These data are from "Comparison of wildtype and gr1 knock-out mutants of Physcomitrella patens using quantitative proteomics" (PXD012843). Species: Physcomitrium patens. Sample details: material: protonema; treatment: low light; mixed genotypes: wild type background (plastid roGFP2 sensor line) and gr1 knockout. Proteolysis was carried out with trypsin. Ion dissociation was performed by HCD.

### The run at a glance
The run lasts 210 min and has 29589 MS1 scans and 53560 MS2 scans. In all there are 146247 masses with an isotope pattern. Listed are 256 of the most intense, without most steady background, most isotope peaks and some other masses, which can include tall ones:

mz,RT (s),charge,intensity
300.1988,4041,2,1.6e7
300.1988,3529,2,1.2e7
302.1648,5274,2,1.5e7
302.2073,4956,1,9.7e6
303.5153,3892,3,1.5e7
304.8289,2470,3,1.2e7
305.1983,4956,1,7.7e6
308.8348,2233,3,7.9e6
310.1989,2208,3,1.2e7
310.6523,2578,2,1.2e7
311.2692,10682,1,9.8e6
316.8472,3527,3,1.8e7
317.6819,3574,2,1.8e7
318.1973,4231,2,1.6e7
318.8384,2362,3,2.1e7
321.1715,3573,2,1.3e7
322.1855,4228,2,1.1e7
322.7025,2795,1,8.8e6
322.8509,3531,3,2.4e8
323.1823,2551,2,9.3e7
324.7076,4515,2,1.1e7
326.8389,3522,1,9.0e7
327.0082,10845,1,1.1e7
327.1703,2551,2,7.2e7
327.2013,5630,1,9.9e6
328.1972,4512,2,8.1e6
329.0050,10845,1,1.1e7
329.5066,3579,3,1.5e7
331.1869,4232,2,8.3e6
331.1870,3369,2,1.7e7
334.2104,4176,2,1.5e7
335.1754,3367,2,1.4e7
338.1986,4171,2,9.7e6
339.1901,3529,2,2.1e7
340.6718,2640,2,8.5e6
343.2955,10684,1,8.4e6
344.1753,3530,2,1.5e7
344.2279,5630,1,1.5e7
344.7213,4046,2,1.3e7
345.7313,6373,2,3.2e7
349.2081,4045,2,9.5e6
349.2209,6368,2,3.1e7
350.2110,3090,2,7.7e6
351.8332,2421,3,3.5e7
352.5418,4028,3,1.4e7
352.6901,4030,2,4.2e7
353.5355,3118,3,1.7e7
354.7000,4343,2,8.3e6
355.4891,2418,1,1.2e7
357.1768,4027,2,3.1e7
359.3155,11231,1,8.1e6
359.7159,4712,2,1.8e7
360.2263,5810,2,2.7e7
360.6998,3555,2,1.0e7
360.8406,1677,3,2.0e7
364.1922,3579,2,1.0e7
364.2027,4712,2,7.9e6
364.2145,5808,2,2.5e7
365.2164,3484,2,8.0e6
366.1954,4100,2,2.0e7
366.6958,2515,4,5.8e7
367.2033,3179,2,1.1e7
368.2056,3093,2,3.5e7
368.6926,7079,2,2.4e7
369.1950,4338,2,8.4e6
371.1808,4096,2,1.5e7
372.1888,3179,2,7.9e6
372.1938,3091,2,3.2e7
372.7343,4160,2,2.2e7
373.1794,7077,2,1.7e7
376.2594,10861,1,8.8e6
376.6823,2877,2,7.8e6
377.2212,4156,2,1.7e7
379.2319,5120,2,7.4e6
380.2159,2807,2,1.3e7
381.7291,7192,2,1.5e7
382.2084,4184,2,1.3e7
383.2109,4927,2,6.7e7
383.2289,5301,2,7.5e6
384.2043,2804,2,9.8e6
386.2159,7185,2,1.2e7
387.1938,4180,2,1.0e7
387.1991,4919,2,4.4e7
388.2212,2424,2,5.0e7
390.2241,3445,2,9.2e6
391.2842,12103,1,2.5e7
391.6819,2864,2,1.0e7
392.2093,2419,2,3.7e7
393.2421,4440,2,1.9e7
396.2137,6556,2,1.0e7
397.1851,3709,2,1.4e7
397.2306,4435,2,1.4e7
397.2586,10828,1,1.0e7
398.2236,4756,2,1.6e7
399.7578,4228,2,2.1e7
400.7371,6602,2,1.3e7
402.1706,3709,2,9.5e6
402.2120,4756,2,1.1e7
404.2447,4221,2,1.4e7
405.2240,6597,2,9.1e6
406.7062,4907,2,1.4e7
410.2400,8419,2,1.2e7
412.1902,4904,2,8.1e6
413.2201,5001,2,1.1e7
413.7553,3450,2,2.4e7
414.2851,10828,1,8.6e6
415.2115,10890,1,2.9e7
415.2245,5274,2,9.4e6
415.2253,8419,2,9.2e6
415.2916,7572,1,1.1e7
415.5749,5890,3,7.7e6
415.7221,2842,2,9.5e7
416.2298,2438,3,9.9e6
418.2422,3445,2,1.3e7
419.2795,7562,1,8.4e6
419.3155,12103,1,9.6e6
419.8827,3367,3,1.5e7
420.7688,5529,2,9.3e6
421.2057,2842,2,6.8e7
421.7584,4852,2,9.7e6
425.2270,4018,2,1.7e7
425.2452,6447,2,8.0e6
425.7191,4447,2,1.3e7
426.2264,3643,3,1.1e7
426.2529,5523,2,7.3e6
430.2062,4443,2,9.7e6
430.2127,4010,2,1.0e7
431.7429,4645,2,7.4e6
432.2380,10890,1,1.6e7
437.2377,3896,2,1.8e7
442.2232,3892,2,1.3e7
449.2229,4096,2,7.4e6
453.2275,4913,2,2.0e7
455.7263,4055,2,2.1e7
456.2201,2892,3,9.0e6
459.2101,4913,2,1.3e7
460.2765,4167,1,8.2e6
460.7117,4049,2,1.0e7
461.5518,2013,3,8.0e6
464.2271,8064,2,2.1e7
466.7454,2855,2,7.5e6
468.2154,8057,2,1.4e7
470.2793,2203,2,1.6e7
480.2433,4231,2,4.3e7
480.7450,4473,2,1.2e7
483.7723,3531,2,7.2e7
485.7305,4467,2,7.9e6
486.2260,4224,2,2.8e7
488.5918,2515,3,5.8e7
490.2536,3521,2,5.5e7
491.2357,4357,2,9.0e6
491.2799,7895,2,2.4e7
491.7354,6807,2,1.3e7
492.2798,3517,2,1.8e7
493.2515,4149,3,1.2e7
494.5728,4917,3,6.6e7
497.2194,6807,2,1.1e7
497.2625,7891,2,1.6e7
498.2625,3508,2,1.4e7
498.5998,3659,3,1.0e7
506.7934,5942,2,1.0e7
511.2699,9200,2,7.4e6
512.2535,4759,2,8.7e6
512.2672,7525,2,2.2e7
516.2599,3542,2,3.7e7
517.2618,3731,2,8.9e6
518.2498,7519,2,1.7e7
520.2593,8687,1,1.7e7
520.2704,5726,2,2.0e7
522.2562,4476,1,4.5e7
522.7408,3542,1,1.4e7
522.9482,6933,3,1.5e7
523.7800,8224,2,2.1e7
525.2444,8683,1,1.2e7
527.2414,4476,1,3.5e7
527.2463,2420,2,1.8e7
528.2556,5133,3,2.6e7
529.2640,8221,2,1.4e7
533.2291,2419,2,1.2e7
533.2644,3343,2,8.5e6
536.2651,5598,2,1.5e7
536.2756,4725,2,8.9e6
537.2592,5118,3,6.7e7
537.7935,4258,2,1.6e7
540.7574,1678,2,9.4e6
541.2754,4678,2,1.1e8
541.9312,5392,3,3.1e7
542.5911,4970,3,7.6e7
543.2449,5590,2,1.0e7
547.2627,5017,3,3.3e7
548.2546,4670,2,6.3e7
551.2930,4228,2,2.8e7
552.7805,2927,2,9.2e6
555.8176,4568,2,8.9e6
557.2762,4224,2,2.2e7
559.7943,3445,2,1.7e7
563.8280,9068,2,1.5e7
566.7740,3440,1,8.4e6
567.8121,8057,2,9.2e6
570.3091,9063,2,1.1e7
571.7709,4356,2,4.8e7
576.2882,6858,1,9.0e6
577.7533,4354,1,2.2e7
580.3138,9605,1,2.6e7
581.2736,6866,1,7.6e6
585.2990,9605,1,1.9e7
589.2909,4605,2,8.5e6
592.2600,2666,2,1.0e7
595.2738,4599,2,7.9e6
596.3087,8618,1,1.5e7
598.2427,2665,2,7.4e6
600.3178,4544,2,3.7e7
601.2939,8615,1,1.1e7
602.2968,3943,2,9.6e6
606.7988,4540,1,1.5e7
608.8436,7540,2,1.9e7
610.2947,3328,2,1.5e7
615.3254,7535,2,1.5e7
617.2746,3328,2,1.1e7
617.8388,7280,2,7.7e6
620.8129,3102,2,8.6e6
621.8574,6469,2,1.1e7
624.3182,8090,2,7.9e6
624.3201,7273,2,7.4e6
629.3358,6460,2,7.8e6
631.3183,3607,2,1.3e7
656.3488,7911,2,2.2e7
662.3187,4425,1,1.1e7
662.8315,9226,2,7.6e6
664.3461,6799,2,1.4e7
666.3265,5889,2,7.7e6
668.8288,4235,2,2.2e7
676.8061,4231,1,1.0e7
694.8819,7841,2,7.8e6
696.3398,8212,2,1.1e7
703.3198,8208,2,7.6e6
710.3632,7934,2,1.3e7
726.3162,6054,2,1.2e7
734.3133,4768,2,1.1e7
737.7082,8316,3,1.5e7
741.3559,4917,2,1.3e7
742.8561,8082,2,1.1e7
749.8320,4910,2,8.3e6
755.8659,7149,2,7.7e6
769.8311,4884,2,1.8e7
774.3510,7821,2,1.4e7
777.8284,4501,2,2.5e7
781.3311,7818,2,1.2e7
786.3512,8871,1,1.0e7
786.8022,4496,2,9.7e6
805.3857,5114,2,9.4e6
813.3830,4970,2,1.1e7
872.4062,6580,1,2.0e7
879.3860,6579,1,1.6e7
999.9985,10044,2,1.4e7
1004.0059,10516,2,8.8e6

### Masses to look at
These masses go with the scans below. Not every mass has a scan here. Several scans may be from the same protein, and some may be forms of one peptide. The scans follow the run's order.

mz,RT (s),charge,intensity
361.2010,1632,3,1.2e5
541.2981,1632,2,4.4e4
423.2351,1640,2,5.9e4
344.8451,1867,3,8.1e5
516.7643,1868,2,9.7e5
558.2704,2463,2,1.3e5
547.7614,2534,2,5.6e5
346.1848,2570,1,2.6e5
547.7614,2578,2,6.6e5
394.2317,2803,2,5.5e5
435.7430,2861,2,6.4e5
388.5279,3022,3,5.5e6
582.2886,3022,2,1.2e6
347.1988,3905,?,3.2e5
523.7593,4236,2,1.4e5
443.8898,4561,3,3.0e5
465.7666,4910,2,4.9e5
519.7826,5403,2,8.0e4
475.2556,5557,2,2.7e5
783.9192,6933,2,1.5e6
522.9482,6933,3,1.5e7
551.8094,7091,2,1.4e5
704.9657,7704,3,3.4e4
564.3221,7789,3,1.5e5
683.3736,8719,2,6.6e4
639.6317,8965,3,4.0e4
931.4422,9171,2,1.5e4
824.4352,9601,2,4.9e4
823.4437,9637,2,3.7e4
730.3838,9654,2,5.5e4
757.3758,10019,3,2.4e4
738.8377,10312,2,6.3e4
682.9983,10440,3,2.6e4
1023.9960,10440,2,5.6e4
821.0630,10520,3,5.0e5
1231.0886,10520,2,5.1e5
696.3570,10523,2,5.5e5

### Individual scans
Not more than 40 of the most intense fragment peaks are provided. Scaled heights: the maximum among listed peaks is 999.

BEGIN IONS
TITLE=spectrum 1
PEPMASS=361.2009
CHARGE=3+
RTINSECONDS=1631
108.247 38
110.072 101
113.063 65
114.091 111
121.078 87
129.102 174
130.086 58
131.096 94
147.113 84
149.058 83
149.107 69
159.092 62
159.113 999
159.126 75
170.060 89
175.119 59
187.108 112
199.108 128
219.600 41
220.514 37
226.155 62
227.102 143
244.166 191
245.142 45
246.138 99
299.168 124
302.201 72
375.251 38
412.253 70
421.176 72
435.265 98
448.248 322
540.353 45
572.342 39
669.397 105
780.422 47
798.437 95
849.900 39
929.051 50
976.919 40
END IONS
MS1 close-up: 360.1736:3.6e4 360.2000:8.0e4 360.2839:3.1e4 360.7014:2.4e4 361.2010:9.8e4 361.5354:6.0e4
Best hit: SVPEEKPAPK
Assignment confidence: near certain
Protein: Selenoprotein H (LOC112283891, A0A2K1KHF0)
What each peak is: 147.113 y1, 244.166 y2, 412.253 y4, 540.353 y5, 669.397 y6, 798.437 y7, 448.248 y8²⁺, 299.168 y8³⁺, 187.108 b2, 129.102 y1-H2O, 130.086 y1-NH3, 226.155 y2-H2O, 780.422 y7-H2O, 159.113 a2, 199.108 int PE-CO, 227.102 int PE

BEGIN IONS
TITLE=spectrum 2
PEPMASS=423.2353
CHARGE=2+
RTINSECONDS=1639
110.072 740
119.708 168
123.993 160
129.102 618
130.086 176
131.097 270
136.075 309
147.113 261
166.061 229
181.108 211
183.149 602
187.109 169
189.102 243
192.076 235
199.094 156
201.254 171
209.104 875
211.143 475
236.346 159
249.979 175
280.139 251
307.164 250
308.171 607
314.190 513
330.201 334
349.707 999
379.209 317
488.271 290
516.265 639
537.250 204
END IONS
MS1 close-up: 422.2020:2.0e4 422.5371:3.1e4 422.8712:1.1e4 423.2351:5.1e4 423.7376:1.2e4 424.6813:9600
Best hit: AHAVHPIT
Assignment confidence: very likely
Protein: NADP-dependent oxidoreductase domain-containing protein (LOC112274402, A9TGX3)
What each peak is: 330.201 y3, 209.104 b2, 280.139 b3, 379.209 b4, 516.265 b5, 307.164 b6²⁺, 181.108 a2, 488.271 a5, 308.171 int HAV, 110.072 immonium H

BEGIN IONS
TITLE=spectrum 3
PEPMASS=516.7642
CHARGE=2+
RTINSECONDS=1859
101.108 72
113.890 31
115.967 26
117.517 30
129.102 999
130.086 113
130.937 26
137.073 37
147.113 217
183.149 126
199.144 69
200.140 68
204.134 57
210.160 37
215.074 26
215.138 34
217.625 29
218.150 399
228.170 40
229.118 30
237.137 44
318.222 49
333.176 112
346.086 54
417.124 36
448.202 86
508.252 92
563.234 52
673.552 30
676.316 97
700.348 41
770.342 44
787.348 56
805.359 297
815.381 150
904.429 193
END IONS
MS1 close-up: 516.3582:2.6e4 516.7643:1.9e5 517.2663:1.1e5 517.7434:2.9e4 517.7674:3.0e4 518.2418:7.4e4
Best hit: KVEIDDDAK
Assignment confidence: near certain
Protein: 40S ribosomal protein S6 (LOC112292723, A9TKT5)
What each peak is: 147.113 y1, 218.150 y2, 333.176 y3, 448.202 y4, 563.234 y5, 676.316 y6, 805.359 y7, 904.429 y8, 228.170 b2, 700.348 b6, 815.381 b7, 129.102 y1-H2O, 130.086 y1-NH3, 200.140 y2-H2O, 787.348 y7-H2O, 210.160 b2-H2O, 101.108 a1, 508.252 prec-NH3²⁺, 229.118 int VE, 346.086 int DDD, 417.124 int DDDA

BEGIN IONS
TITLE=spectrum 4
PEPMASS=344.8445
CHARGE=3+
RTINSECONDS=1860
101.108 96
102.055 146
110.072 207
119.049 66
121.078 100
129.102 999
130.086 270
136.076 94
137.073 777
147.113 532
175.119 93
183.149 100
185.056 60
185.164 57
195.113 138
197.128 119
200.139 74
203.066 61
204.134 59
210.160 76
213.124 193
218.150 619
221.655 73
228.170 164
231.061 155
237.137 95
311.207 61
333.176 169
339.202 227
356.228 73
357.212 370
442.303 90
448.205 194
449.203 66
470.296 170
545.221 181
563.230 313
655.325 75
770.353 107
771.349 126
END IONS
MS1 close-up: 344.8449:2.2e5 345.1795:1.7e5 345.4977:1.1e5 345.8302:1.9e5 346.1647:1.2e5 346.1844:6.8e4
Same neutral mass as scan 3, at another charge and at about the same time. The peaks in common include scan 3's b2, y1, y2, y3, y4 and y5.
Best hit: KVEIDDDAK
Assignment confidence: near certain
Protein: 40S ribosomal protein S6 (LOC112292723, A9TKT5)
What each peak is: 147.113 y1, 218.150 y2, 333.176 y3, 448.205 y4, 563.230 y5, 228.170 b2, 357.212 b3, 470.296 b4, 129.102 y1-H2O, 130.086 y1-NH3, 200.139 y2-H2O, 545.221 y5-H2O, 210.160 b2-H2O, 339.202 b3-H2O, 101.108 a1, 442.303 a4, 203.066 int DD-CO, 231.061 int DD, 102.055 immonium E

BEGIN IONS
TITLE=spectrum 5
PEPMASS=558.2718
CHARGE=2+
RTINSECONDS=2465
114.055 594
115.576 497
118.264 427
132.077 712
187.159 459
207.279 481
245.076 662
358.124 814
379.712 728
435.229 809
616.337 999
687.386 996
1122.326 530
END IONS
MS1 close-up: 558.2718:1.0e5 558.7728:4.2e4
Best hit: [Acetyl]-ADEAASEKPR
Assignment confidence: very likely
Protein: Cupin type-2 domain-containing protein (LOC112283078, A0A7I4E2A3)
What each peak is: 616.337 y5, 687.386 y6, 379.712 y7²⁺, 114.055 b1, 358.124 b3, 435.229 y8-H2O²⁺, 245.076 int DE

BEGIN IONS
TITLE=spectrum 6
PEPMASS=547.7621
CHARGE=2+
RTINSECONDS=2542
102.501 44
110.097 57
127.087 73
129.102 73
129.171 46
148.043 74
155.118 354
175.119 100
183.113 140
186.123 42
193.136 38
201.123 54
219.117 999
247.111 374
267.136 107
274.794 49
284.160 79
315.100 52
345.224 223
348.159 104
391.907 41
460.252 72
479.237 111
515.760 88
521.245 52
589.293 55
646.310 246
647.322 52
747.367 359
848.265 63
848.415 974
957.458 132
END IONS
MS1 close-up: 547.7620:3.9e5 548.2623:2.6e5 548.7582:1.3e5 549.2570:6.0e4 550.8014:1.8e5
Best hit: M[Oxidation]VTTGEDVAR
Assignment confidence: near certain
Protein: Uncharacterized protein (LOC112276819, A9SPQ2)
What each peak is: 175.119 y1, 345.224 y3, 460.252 y4, 589.293 y5, 646.310 y6, 747.367 y7, 848.415 y8, 247.111 b2, 348.159 b3, 183.113 b2-CH4SO, 284.160 b3-CH4SO, 219.117 a2, 515.760 prec-CH4SO²⁺, 201.123 int VT

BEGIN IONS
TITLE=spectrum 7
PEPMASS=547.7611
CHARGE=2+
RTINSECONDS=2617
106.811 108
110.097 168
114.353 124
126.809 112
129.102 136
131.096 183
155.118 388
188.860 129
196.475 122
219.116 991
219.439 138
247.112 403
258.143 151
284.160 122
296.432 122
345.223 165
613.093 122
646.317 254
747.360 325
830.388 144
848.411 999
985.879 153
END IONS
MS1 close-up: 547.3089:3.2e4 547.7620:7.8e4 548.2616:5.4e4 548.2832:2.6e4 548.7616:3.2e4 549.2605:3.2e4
Same precursor as scan 6. The peaks in common include that scan's b2, y3, y6, y7 and y8.
Best hit: M[Oxidation]VTTGEDVAR
Assignment confidence: very likely
Protein: Uncharacterized protein (LOC112276819, A9SPQ2)
What each peak is: 345.223 y3, 646.317 y6, 747.360 y7, 848.411 y8, 247.112 b2, 830.388 y8-H2O, 284.160 b3-CH4SO, 219.116 a2

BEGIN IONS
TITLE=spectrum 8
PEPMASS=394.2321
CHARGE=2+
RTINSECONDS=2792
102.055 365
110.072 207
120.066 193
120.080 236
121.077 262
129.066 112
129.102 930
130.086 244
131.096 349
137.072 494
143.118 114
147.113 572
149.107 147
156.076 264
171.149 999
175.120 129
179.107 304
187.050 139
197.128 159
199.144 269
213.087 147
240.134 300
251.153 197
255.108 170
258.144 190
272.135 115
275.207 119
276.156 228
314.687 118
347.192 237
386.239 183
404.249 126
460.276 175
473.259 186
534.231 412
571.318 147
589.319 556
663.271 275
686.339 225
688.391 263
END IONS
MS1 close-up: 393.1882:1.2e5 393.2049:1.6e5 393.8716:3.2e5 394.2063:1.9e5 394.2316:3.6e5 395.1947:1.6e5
Best hit: VVEIAEK
Assignment confidence: near certain
Protein: NADP-dependent oxidoreductase domain-containing protein (LOC112274402, A9TGX3)
What each peak is: 147.113 y1, 276.156 y2, 347.192 y3, 460.276 y4, 589.319 y5, 688.391 y6, 199.144 b2, 129.102 y1-H2O, 130.086 y1-NH3, 258.144 y2-H2O, 171.149 a2, 102.055 immonium E

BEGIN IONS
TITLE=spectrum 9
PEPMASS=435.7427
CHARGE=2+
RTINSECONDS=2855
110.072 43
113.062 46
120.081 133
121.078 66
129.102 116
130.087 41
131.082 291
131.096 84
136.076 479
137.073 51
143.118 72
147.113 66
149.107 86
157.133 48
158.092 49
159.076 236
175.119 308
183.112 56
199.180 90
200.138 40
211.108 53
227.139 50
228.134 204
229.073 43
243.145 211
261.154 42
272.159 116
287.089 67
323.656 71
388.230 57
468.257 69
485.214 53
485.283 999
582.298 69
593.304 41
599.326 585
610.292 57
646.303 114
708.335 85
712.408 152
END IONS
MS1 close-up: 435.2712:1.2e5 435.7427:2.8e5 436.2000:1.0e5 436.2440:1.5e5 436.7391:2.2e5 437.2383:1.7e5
Best hit: SAINPGGVR
Assignment confidence: near certain
Protein: Serine hydroxymethyltransferase (LOC112290357, A0A2K1JKC8)
What each peak is: 175.119 y1, 388.230 y4, 485.283 y5, 243.145 y5²⁺, 599.326 y6, 712.408 y7, 159.076 b2, 272.159 b3, 158.092 y1-NH3, 468.257 y5-NH3, 582.298 y6-NH3, 131.082 a2, 200.138 int IN-CO, 228.134 int IN

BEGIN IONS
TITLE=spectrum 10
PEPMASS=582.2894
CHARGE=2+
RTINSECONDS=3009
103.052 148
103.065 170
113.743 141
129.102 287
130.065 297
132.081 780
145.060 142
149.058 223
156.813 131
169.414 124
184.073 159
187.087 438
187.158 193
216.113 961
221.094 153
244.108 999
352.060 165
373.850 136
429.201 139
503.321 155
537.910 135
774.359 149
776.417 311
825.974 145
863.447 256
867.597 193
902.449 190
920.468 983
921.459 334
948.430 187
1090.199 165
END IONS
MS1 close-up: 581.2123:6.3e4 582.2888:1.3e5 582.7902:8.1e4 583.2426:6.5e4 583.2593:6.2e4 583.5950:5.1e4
Best hit: GWGSGSEDKLK
Assignment confidence: very likely
Protein: Chlorophyll a-b binding protein, chloroplastic (LOC112287541, A0A2K1K0D5)
What each peak is: 503.321 y4, 776.417 y7, 863.447 y8, 920.468 y9, 244.108 b2, 129.102 y1-H2O, 216.113 a2, 145.060 int GS

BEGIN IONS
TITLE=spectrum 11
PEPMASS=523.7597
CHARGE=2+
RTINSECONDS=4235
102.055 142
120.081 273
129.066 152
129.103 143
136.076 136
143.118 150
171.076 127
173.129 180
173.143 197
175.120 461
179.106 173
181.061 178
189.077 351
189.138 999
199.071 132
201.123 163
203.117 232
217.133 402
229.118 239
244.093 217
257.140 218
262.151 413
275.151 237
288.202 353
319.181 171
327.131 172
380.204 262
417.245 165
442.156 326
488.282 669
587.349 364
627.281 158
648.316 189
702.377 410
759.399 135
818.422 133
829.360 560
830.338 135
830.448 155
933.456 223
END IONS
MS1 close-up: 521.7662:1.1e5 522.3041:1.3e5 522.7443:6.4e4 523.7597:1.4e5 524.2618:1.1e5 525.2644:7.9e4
Best hit: ESGADVAELR
Assignment confidence: near certain
Protein: Shikimate dehydrogenase (LOC112280210, A0A7I4FMC2)
What each peak is: 175.120 y1, 288.202 y2, 417.245 y3, 488.282 y4, 587.349 y5, 702.377 y6, 199.071 b2-H2O, 327.131 b4-H2O, 442.156 b5-H2O, 102.055 a1, 244.093 int GAD

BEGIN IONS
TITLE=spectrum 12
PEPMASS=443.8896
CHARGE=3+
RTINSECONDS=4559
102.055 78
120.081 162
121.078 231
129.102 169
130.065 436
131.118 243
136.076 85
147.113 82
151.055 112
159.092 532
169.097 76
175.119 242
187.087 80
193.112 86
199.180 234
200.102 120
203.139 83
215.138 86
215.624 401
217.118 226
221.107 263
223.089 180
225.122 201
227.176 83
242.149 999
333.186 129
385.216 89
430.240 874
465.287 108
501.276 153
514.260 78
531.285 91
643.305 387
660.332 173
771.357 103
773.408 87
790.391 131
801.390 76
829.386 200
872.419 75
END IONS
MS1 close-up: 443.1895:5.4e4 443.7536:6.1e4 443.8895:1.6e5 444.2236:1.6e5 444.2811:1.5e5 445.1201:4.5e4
Best hit: RIDEEWAPASR
Assignment confidence: near certain
Protein: N-acyl-aliphatic-L-amino acid amidohydrolase (LOC112284932, A9S286)
What each peak is: 175.119 y1, 333.186 y3, 430.240 y4, 215.624 y4²⁺, 501.276 y5, 385.216 b3, 193.112 b3²⁺, 514.260 b4, 643.305 b5, 829.386 b6, 801.390 a6, 102.055 immonium E, 159.092 immonium W

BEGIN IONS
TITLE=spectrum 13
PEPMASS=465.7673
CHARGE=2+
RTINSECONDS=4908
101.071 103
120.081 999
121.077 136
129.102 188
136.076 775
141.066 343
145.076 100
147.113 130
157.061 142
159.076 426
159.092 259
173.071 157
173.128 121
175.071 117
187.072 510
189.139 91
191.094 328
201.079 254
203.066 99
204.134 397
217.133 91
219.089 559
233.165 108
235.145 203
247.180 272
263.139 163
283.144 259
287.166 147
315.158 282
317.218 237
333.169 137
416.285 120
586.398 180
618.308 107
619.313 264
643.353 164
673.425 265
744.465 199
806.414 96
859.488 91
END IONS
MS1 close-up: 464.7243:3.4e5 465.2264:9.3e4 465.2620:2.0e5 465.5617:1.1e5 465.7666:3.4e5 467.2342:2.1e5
Best hit: ADASGIVLGK
Assignment confidence: near certain
Protein: 2-isopropylmalate synthase (LOC112281412, A0A2K1KM59)
What each peak is: 147.113 y1, 204.134 y2, 317.218 y3, 416.285 y4, 586.398 y6, 673.425 y7, 744.465 y8, 859.488 y9, 187.072 b2, 129.102 y1-H2O, 159.076 a2

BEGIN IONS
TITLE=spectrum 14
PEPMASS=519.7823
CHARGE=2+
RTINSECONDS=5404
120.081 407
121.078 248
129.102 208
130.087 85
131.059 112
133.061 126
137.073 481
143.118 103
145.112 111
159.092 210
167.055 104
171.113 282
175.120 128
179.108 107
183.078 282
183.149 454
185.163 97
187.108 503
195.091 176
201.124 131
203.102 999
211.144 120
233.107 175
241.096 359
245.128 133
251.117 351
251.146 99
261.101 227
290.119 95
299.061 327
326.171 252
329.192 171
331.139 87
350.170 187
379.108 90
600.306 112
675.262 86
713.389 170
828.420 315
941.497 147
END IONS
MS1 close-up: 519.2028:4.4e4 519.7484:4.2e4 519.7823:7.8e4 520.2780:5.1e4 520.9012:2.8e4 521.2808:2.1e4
Best hit: PLDLAAEPGR
Assignment confidence: near certain
Protein: Chlorophyll a-b binding protein, chloroplastic (LOC112287541, A0A2K1K0D5)
What each peak is: 175.120 y1, 329.192 y3, 600.306 y6, 713.389 y7, 828.420 y8, 941.497 y9, 211.144 b2, 326.171 b3, 183.149 a2

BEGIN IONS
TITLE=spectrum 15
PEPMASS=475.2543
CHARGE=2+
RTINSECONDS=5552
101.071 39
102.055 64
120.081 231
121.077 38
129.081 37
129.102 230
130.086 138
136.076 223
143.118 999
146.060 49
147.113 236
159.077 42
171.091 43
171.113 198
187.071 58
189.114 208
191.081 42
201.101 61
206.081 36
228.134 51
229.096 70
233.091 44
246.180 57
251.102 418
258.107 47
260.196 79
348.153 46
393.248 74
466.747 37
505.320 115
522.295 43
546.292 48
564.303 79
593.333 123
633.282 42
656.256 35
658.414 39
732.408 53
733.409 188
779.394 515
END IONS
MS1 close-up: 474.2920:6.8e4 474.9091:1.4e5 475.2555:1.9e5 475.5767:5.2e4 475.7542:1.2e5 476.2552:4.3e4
Best hit: GLGEAEFVK
Assignment confidence: near certain
Protein: Serine hydroxymethyltransferase (LOC112290357, A0A2K1JKC8)
What each peak is: 147.113 y1, 246.180 y2, 393.248 y3, 522.295 y4, 593.333 y5, 779.394 y7, 171.113 b2, 228.134 b3, 129.102 y1-H2O, 130.086 y1-NH3, 143.118 a2, 159.077 int GE-CO, 187.071 int GE, 258.107 int GEA, 348.153 int AEF, 102.055 immonium E, 120.081 immonium F

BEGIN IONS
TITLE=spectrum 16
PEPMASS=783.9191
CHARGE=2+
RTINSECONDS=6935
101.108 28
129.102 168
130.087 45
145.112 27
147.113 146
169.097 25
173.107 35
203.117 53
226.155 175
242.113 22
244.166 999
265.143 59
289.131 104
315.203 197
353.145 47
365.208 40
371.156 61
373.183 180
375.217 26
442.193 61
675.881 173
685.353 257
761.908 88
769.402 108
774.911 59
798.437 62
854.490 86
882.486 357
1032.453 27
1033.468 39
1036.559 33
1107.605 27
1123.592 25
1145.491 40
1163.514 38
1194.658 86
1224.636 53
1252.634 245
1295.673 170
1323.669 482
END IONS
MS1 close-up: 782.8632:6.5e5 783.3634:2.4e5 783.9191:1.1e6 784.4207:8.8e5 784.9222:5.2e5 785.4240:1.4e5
Best hit: TDRPLWLPGSEAPK
Assignment confidence: near certain
Protein: Chlorophyll a-b binding protein, chloroplastic (LOC112287541, A0A2K1K0D5)
What each peak is: 147.113 y1, 244.166 y2, 315.203 y3, 685.353 y7, 798.437 y8, 1194.658 y11, 675.881 y12²⁺, 373.183 b3, 769.402 b6, 882.486 b7, 1036.559 b9, 1123.592 b10, 1252.634 b11, 1323.669 b12, 129.102 y1-H2O, 130.087 y1-NH3, 226.155 y2-H2O, 854.490 a7, 1224.636 a11, 1295.673 a12, 774.911 prec-H2O²⁺, 169.097 int AP, 242.113 int PGS, 371.156 int PGSE, 442.193 int PGSEA, 101.108 immonium K

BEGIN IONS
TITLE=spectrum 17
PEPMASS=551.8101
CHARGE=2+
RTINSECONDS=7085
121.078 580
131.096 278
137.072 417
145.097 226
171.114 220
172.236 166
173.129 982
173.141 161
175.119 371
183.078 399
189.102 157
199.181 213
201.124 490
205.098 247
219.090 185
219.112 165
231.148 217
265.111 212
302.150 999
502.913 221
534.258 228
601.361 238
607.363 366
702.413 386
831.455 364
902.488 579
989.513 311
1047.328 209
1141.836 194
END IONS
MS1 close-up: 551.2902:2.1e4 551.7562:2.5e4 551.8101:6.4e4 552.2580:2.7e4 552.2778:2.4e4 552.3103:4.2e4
Best hit: LGTETLEALR
Assignment confidence: very likely
Protein: Phosphoribulokinase/uridine kinase domain-containing protein (LOC112295507, A0A2K1J1B8)
What each peak is: 175.119 y1, 601.361 y5, 702.413 y6, 831.455 y7, 989.513 y9, 171.114 b2

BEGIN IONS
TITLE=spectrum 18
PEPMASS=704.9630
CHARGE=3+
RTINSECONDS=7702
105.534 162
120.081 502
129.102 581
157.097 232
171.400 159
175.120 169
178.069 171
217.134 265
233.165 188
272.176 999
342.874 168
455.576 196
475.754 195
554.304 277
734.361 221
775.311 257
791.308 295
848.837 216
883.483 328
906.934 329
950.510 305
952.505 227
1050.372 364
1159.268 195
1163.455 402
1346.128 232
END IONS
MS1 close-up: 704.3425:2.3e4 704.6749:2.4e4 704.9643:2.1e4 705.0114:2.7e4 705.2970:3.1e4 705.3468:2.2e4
Best hit: GVLFDM[Oxidation]DGVLC[Carbamidomethyl]DSEHC[Carbamidomethyl]SR
Assignment confidence: very likely
Protein: Thioredoxin domain-containing protein (LOC112275107, A0A2K1INI9)
What each peak is: 175.120 y1, 775.311 y6, 1050.372 y8, 1163.455 y9, 791.308 y13²⁺, 157.097 b2, 129.102 a2, 120.081 immonium F

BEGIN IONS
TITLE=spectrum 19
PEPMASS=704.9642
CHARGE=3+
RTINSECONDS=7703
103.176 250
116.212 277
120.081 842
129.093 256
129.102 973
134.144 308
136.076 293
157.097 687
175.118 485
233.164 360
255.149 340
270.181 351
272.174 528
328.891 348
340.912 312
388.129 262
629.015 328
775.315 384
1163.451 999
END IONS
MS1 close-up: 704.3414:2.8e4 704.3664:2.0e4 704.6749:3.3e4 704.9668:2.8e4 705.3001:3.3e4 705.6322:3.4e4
The same precursor as scan 18 and at about the same time. Recurring here: scan 18's b2, y1, y6 and y9.
Best hit: GVLFDM[Oxidation]DGVLC[Carbamidomethyl]DSEHC[Carbamidomethyl]SR
Assignment confidence: very likely
Protein: Thioredoxin domain-containing protein (LOC112275107, A0A2K1INI9)
What each peak is: 175.118 y1, 775.315 y6, 1163.451 y9, 157.097 b2, 270.181 b3, 129.102 a2, 120.081 immonium F

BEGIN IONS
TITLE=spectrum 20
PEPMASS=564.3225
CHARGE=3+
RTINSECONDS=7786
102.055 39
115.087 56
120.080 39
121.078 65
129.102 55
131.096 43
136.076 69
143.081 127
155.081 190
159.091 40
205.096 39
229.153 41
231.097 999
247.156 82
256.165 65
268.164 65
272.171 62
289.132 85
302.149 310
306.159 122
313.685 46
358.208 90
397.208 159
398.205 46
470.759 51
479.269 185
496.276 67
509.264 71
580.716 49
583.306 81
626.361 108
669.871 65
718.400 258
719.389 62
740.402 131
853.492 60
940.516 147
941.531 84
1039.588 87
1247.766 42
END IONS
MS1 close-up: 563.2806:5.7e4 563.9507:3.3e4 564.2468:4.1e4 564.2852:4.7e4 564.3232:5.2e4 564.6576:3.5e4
Best hit: AAIPGLEVSINPEKPR
Assignment confidence: near certain
Protein: Selenoprotein H (LOC112283891, A0A2K1KHF0)
What each peak is: 272.171 y2, 626.361 y5, 313.685 y5²⁺, 740.402 y6, 853.492 y7, 940.516 y8, 470.759 y8²⁺, 1039.588 y9, 669.871 y12²⁺, 718.400 y13²⁺, 479.269 y13³⁺, 143.081 b2, 256.165 b3, 115.087 a2, 268.164 int IPG, 397.208 int PGLE, 496.276 int PGLEV, 583.306 int PGLEVS, 102.055 immonium E

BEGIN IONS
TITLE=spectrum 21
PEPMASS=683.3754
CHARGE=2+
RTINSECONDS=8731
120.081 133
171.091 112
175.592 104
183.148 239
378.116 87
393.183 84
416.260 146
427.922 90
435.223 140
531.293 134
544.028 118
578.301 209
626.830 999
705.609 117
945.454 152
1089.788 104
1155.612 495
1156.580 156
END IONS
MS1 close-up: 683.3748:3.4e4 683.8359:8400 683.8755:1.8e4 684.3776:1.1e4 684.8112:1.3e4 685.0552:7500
Best hit: IPPLGDIEDLQR
Assignment confidence: very likely
Protein: N-acyl-aliphatic-L-amino acid amidohydrolase (LOC112284932, A9S286)
What each peak is: 416.260 y3, 531.293 y4, 945.454 y8, 1155.612 y10, 578.301 y10²⁺, 626.830 y11²⁺, 183.148 a2

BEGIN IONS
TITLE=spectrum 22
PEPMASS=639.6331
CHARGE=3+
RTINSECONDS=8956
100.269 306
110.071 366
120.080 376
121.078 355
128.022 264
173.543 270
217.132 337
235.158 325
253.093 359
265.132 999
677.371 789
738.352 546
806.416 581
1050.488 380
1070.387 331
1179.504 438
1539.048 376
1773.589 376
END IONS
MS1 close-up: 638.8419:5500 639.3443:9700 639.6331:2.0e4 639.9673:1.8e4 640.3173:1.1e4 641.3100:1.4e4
Best hit: HDPFAAVEDEEGNIFAR
Assignment confidence: very likely
Protein: N-acyl-aliphatic-L-amino acid amidohydrolase (LOC112284932, A9S286)
What each peak is: 677.371 y6, 806.416 y7, 1050.488 y9, 1179.504 y10, 253.093 b2, 738.352 b7, 110.071 immonium H, 120.080 immonium F

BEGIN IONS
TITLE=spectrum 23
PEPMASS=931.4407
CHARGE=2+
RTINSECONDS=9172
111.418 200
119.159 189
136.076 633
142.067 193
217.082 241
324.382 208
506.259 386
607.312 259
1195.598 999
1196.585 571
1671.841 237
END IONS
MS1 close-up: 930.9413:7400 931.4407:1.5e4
Best hit: DTSYAQPSGISFTPDFK isolated at M+1
Assignment confidence: very likely
Protein: Thioredoxin domain-containing protein (LOC112275107, A0A2K1INI9)
What each peak is: 506.259 y4, 607.312 y5, 1195.598 y11, 217.082 b2, 136.076 immonium Y

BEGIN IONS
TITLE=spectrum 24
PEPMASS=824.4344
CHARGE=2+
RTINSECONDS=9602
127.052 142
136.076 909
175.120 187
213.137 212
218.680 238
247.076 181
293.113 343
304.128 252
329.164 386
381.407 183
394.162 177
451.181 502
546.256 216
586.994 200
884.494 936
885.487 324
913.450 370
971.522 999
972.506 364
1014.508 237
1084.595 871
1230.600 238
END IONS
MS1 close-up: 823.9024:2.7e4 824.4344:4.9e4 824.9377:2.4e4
Best hit: GTYEILSPDDIGLVR
Assignment confidence: very likely
Protein: a variant or close relative of 2-isopropylmalate synthase (LOC112281412, A0A2K1KM59)
What each peak is: 175.120 y1, 884.494 y8, 971.522 y9, 1084.595 y10, 451.181 b4, 304.128 b3-H2O, 546.256 b5-H2O, 293.113 int YE, 394.162 int TYE, 136.076 immonium Y

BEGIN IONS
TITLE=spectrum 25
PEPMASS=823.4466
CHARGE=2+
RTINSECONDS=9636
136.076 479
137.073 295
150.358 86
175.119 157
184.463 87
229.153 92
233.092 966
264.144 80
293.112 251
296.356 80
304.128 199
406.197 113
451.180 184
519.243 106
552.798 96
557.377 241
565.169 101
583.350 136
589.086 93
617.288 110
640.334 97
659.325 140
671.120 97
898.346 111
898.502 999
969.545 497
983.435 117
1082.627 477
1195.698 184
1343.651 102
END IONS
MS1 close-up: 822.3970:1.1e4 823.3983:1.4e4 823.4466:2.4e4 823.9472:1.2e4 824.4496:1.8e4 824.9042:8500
Best hit: GTYEILAPEDIGLVR
Assignment confidence: very likely
Protein: 2-isopropylmalate synthase (LOC112281412, A0A2K1KM59)
What each peak is: 175.119 y1, 557.377 y5, 898.502 y8, 969.545 y9, 1082.627 y10, 1195.698 y11, 451.180 b4, 304.128 b3-H2O, 293.112 int YE, 406.197 int YEI, 136.076 immonium Y

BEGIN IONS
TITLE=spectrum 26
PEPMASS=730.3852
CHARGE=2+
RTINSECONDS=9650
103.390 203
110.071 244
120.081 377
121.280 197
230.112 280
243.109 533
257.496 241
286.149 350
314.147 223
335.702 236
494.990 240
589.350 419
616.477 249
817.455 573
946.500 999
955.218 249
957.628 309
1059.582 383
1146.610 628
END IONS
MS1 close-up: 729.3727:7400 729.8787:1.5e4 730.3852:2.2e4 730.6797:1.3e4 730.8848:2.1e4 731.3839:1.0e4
Best hit: AGNASLEEVVMALR
Assignment confidence: very likely
Protein: 2-isopropylmalate synthase (LOC112281412, A0A2K1KM59)
What each peak is: 589.350 y5, 817.455 y7, 946.500 y8, 1059.582 y9, 1146.610 y10, 243.109 b3, 314.147 b4, 286.149 a4

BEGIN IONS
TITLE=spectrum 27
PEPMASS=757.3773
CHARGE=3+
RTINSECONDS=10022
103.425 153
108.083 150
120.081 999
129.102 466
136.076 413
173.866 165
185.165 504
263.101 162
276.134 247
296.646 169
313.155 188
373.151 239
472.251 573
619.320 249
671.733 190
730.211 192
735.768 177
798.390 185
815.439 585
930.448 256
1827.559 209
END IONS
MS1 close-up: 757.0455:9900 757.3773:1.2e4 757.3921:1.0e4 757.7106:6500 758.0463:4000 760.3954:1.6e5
Best hit: WADIINPGC[Carbamidomethyl]VNVDPVFPNNK isolated at M+1
Assignment confidence: toss-up
Protein: a variant or close relative of Chlorophyll a-b binding protein, chloroplastic (LOC112287541, A0A2K1K0D5), if the peptide is right
What each peak is: 472.251 y4, 619.320 y5, 815.439 y7, 373.151 b3, 129.102 y1-H2O, 120.081 immonium F

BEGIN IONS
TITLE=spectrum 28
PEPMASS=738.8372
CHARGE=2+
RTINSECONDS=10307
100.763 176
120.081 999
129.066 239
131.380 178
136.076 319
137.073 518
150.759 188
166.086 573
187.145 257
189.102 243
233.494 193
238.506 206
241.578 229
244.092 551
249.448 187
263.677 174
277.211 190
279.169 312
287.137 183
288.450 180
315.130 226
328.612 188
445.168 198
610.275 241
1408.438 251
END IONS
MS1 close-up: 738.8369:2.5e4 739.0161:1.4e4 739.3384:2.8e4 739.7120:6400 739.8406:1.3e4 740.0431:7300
Best hit: AGDATYFADQGTLF
Assignment confidence: very likely
Protein: Chlorophyll a-b binding protein, chloroplastic (LOC112287541, A0A2K1K0D5)
What each peak is: 166.086 y1, 279.169 y2, 129.066 b2, 244.092 b3, 315.130 b4, 287.137 a4, 120.081 immonium F, 136.076 immonium Y

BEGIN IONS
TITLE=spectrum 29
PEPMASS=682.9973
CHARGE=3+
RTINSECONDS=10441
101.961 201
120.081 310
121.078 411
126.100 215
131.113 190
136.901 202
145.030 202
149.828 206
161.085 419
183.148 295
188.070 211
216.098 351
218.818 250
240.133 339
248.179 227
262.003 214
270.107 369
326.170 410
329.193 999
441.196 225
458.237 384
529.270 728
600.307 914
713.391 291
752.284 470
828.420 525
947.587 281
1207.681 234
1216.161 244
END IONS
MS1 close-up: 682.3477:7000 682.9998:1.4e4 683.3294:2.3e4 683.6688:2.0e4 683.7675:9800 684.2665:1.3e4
Against scan 14, the neutral mass is about 1008.42 Da heavier. The peaks in common include that scan's y3, y6, y7 and y8.
Best hit: GSLPGDYGFDPLDLAAEPGR
Assignment confidence: very likely
Protein: Chlorophyll a-b binding protein, chloroplastic (LOC112287541, A0A2K1K0D5)
What each peak is: 329.193 y3, 458.237 y4, 529.270 y5, 600.307 y6, 713.391 y7, 828.420 y8, 240.133 b3-H2O, 270.107 int PGD, 326.170 int DPL, 441.196 int DPLD, 120.081 immonium F

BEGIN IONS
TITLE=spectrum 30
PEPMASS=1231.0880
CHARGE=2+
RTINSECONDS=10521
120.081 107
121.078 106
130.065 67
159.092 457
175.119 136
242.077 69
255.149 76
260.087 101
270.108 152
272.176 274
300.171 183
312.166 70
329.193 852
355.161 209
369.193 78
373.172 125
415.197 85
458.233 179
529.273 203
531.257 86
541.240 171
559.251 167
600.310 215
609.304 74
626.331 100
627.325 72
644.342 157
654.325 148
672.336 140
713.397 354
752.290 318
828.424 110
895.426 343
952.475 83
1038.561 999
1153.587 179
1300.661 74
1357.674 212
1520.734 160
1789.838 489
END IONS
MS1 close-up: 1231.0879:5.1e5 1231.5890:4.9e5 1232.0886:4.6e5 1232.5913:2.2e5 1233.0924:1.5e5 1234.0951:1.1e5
Relative to scan 29, this peptide measures about 414.19 Da heavier. Shared peaks include scan 29's y3, y4, y5, y6, y7 and y8.
Best hit: WLDGSLPGDYGFDPLDLAAEPGR
Assignment confidence: near certain
Protein: Chlorophyll a-b binding protein, chloroplastic (LOC112287541, A0A2K1K0D5)
What each peak is: 175.119 y1, 329.193 y3, 458.233 y4, 529.273 y5, 600.310 y6, 713.397 y7, 828.424 y8, 1038.561 y10, 1153.587 y11, 1300.661 y12, 1357.674 y13, 1520.734 y14, 1789.838 y17, 895.426 y17²⁺, 300.171 b2, 415.197 b3, 559.251 b5, 672.336 b6, 312.166 y3-NH3, 541.240 b5-H2O, 654.325 b6-H2O, 272.176 a2, 531.257 a5, 644.342 a6, 242.077 int DGS-H2O, 260.087 int DGS, 270.108 int PGD, 355.161 int AEPG, 373.172 int LDGS, 120.081 immonium F, 159.092 immonium W

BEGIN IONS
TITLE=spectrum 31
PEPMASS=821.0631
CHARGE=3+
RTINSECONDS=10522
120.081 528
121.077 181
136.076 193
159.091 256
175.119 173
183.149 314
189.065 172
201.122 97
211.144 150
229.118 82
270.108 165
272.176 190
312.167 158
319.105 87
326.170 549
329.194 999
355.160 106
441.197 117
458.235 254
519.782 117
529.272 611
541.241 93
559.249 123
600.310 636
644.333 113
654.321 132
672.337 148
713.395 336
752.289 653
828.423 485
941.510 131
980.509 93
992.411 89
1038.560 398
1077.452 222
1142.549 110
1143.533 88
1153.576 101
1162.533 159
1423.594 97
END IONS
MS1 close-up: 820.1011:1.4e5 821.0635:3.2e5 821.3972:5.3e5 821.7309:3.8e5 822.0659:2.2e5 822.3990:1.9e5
Same neutral mass as scan 30, in a different charge state and at about the same time. Recurring here: scan 30's y3, y4, y5, y6, y7, y8, y10 and y11.
Best hit: WLDGSLPGDYGFDPLDLAAEPGR
Assignment confidence: near certain
Protein: Chlorophyll a-b binding protein, chloroplastic (LOC112287541, A0A2K1K0D5)
What each peak is: 175.119 y1, 329.194 y3, 458.235 y4, 529.272 y5, 600.310 y6, 713.395 y7, 828.423 y8, 941.510 y9, 1038.560 y10, 519.782 y10²⁺, 1153.576 y11, 559.249 b5, 672.337 b6, 312.167 y3-NH3, 541.241 b5-H2O, 654.321 b6-H2O, 272.176 a2, 183.149 int LP-CO, 201.122 int SL, 211.144 int LP, 229.118 int LD, 270.108 int PGD, 326.170 int DPL, 355.160 int AEPG, 441.197 int DPLD, 120.081 immonium F, 136.076 immonium Y, 159.091 immonium W

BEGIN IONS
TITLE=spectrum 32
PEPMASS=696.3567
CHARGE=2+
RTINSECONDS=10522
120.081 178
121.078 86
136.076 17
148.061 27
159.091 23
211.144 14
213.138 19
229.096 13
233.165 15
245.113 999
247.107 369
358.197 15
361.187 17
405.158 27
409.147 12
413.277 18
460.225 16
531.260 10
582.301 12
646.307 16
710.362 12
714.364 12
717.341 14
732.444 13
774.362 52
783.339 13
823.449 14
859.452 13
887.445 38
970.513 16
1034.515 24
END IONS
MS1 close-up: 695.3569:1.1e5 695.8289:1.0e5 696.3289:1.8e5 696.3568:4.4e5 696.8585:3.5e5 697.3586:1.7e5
Best hit: WAM[Oxidation]LGAAGIFIPE
Assignment confidence: near certain
Protein: Chlorophyll a-b binding protein, chloroplastic (LOC112287541, A0A2K1K0D5)
What each peak is: 148.061 y1, 245.113 y2, 358.197 y3, 405.158 b3, 646.307 b6, 717.341 b7, 774.362 b8, 887.445 b9, 1034.515 b10, 582.301 b6-CH4SO, 710.362 b8-CH4SO, 823.449 b9-CH4SO, 970.513 b10-CH4SO, 859.452 a9, 211.144 int IP, 120.081 immonium F, 159.091 immonium W

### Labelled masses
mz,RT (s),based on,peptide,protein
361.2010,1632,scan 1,SVPEEKPAPK,Selenoprotein H (A0A2K1KHF0)
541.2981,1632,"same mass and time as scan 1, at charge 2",SVPEEKPAPK,Selenoprotein H (A0A2K1KHF0)
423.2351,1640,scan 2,AHAVHPIT,NADP-dependent oxidoreductase domain-containing protein (A9TGX3)
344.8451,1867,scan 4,KVEIDDDAK,40S ribosomal protein S6 (A9TKT5)
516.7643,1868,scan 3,KVEIDDDAK,40S ribosomal protein S6 (A9TKT5)
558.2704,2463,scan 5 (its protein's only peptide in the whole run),[Acetyl]-ADEAASEKPR,Cupin type-2 domain-containing protein (A0A7I4E2A3) (rests on one peptide)
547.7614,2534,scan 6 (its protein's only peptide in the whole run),M[Oxidation]VTTGEDVAR,Uncharacterized protein (A9SPQ2) (rests on one peptide)
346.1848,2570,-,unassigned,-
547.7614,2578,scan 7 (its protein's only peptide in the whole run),M[Oxidation]VTTGEDVAR,Uncharacterized protein (A9SPQ2) (rests on one peptide)
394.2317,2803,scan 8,VVEIAEK,NADP-dependent oxidoreductase domain-containing protein (A9TGX3)
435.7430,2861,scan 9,SAINPGGVR,Serine hydroxymethyltransferase (A0A2K1JKC8)
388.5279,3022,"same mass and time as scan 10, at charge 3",GWGSGSEDKLK,"Chlorophyll a-b binding protein, chloroplastic (A0A2K1K0D5)"
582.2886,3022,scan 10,GWGSGSEDKLK,"Chlorophyll a-b binding protein, chloroplastic (A0A2K1K0D5)"
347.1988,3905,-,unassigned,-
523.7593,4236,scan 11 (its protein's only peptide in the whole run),ESGADVAELR,Shikimate dehydrogenase (A0A7I4FMC2) (rests on one peptide)
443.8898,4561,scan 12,RIDEEWAPASR,N-acyl-aliphatic-L-amino acid amidohydrolase (A9S286)
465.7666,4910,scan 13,ADASGIVLGK,2-isopropylmalate synthase (A0A2K1KM59)
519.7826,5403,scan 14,PLDLAAEPGR,"Chlorophyll a-b binding protein, chloroplastic (A0A2K1K0D5)"
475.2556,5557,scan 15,GLGEAEFVK,Serine hydroxymethyltransferase (A0A2K1JKC8)
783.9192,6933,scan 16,TDRPLWLPGSEAPK,"Chlorophyll a-b binding protein, chloroplastic (A0A2K1K0D5)"
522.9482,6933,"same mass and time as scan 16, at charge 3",TDRPLWLPGSEAPK,"Chlorophyll a-b binding protein, chloroplastic (A0A2K1K0D5)"
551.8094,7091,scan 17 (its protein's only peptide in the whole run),LGTETLEALR,Phosphoribulokinase/uridine kinase domain-containing protein (A0A2K1J1B8) (rests on one peptide)
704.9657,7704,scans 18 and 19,GVLFDM[Oxidation]DGVLC[Carbamidomethyl]DSEHC[Carbamidomethyl]SR,Thioredoxin domain-containing protein (A0A2K1INI9)
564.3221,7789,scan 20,AAIPGLEVSINPEKPR,Selenoprotein H (A0A2K1KHF0)
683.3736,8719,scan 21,IPPLGDIEDLQR,N-acyl-aliphatic-L-amino acid amidohydrolase (A9S286)
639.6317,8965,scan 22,HDPFAAVEDEEGNIFAR,N-acyl-aliphatic-L-amino acid amidohydrolase (A9S286)
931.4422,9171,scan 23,DTSYAQPSGISFTPDFK isolated at M+1,Thioredoxin domain-containing protein (A0A2K1INI9)
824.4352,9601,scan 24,GTYEILSPDDIGLVR,a variant or close relative of 2-isopropylmalate synthase (A0A2K1KM59)
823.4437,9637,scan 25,GTYEILAPEDIGLVR,2-isopropylmalate synthase (A0A2K1KM59)
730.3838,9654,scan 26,AGNASLEEVVMALR,2-isopropylmalate synthase (A0A2K1KM59)
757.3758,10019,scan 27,WADIINPGC[Carbamidomethyl]VNVDPVFPNNK isolated at M+1 (uncertain),"a variant or close relative of Chlorophyll a-b binding protein, chloroplastic (A0A2K1K0D5), if the peptide is right"
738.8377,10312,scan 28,AGDATYFADQGTLF,"Chlorophyll a-b binding protein, chloroplastic (A0A2K1K0D5)"
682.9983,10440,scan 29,GSLPGDYGFDPLDLAAEPGR,"Chlorophyll a-b binding protein, chloroplastic (A0A2K1K0D5)"
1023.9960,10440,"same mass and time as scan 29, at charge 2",GSLPGDYGFDPLDLAAEPGR,"Chlorophyll a-b binding protein, chloroplastic (A0A2K1K0D5)"
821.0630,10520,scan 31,WLDGSLPGDYGFDPLDLAAEPGR,"Chlorophyll a-b binding protein, chloroplastic (A0A2K1K0D5)"
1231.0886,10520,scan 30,WLDGSLPGDYGFDPLDLAAEPGR,"Chlorophyll a-b binding protein, chloroplastic (A0A2K1K0D5)"
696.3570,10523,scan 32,WAM[Oxidation]LGAAGIFIPE,"Chlorophyll a-b binding protein, chloroplastic (A0A2K1K0D5)"

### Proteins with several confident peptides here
- Scans 1 and 20: 2 peptides of Selenoprotein H (LOC112283891, A0A2K1KHF0). These scans cover residues 92-101 and 391-406 of its 450 residues.
- Scans 2 and 8: 2 peptides of NADP-dependent oxidoreductase domain-containing protein (LOC112274402, A9TGX3). These scans cover residues 168-175 and 249-255 of its 341 residues.
- Scans 9 and 15: 2 peptides of Serine hydroxymethyltransferase (LOC112290357, A0A2K1JKC8). These scans cover residues 446-454 and 464-472 of its 541 residues.
- Scans 10, 14, 16, 28, 29, 30, 31 and 32: 7 peptides of Chlorophyll a-b binding protein, chloroplastic (LOC112287541, A0A2K1K0D5). These scans cover residues 63-99, 113-125, 141-154 and 206-216 of its 289 residues. Scan 27 may belong here too.
- Scans 12, 21 and 22: 3 peptides of N-acyl-aliphatic-L-amino acid amidohydrolase (LOC112284932, A9S286). These scans cover residues 113-129 and 302-324 of its 443 residues.
- Scans 13, 24, 25 and 26: 4 peptides of 2-isopropylmalate synthase (LOC112281412, A0A2K1KM59) or of its close relatives.
- Scans 18, 19 and 23: 2 peptides of Thioredoxin domain-containing protein (LOC112275107, A0A2K1INI9). These scans cover residues 89-106 and 760-776 of its 1083 residues.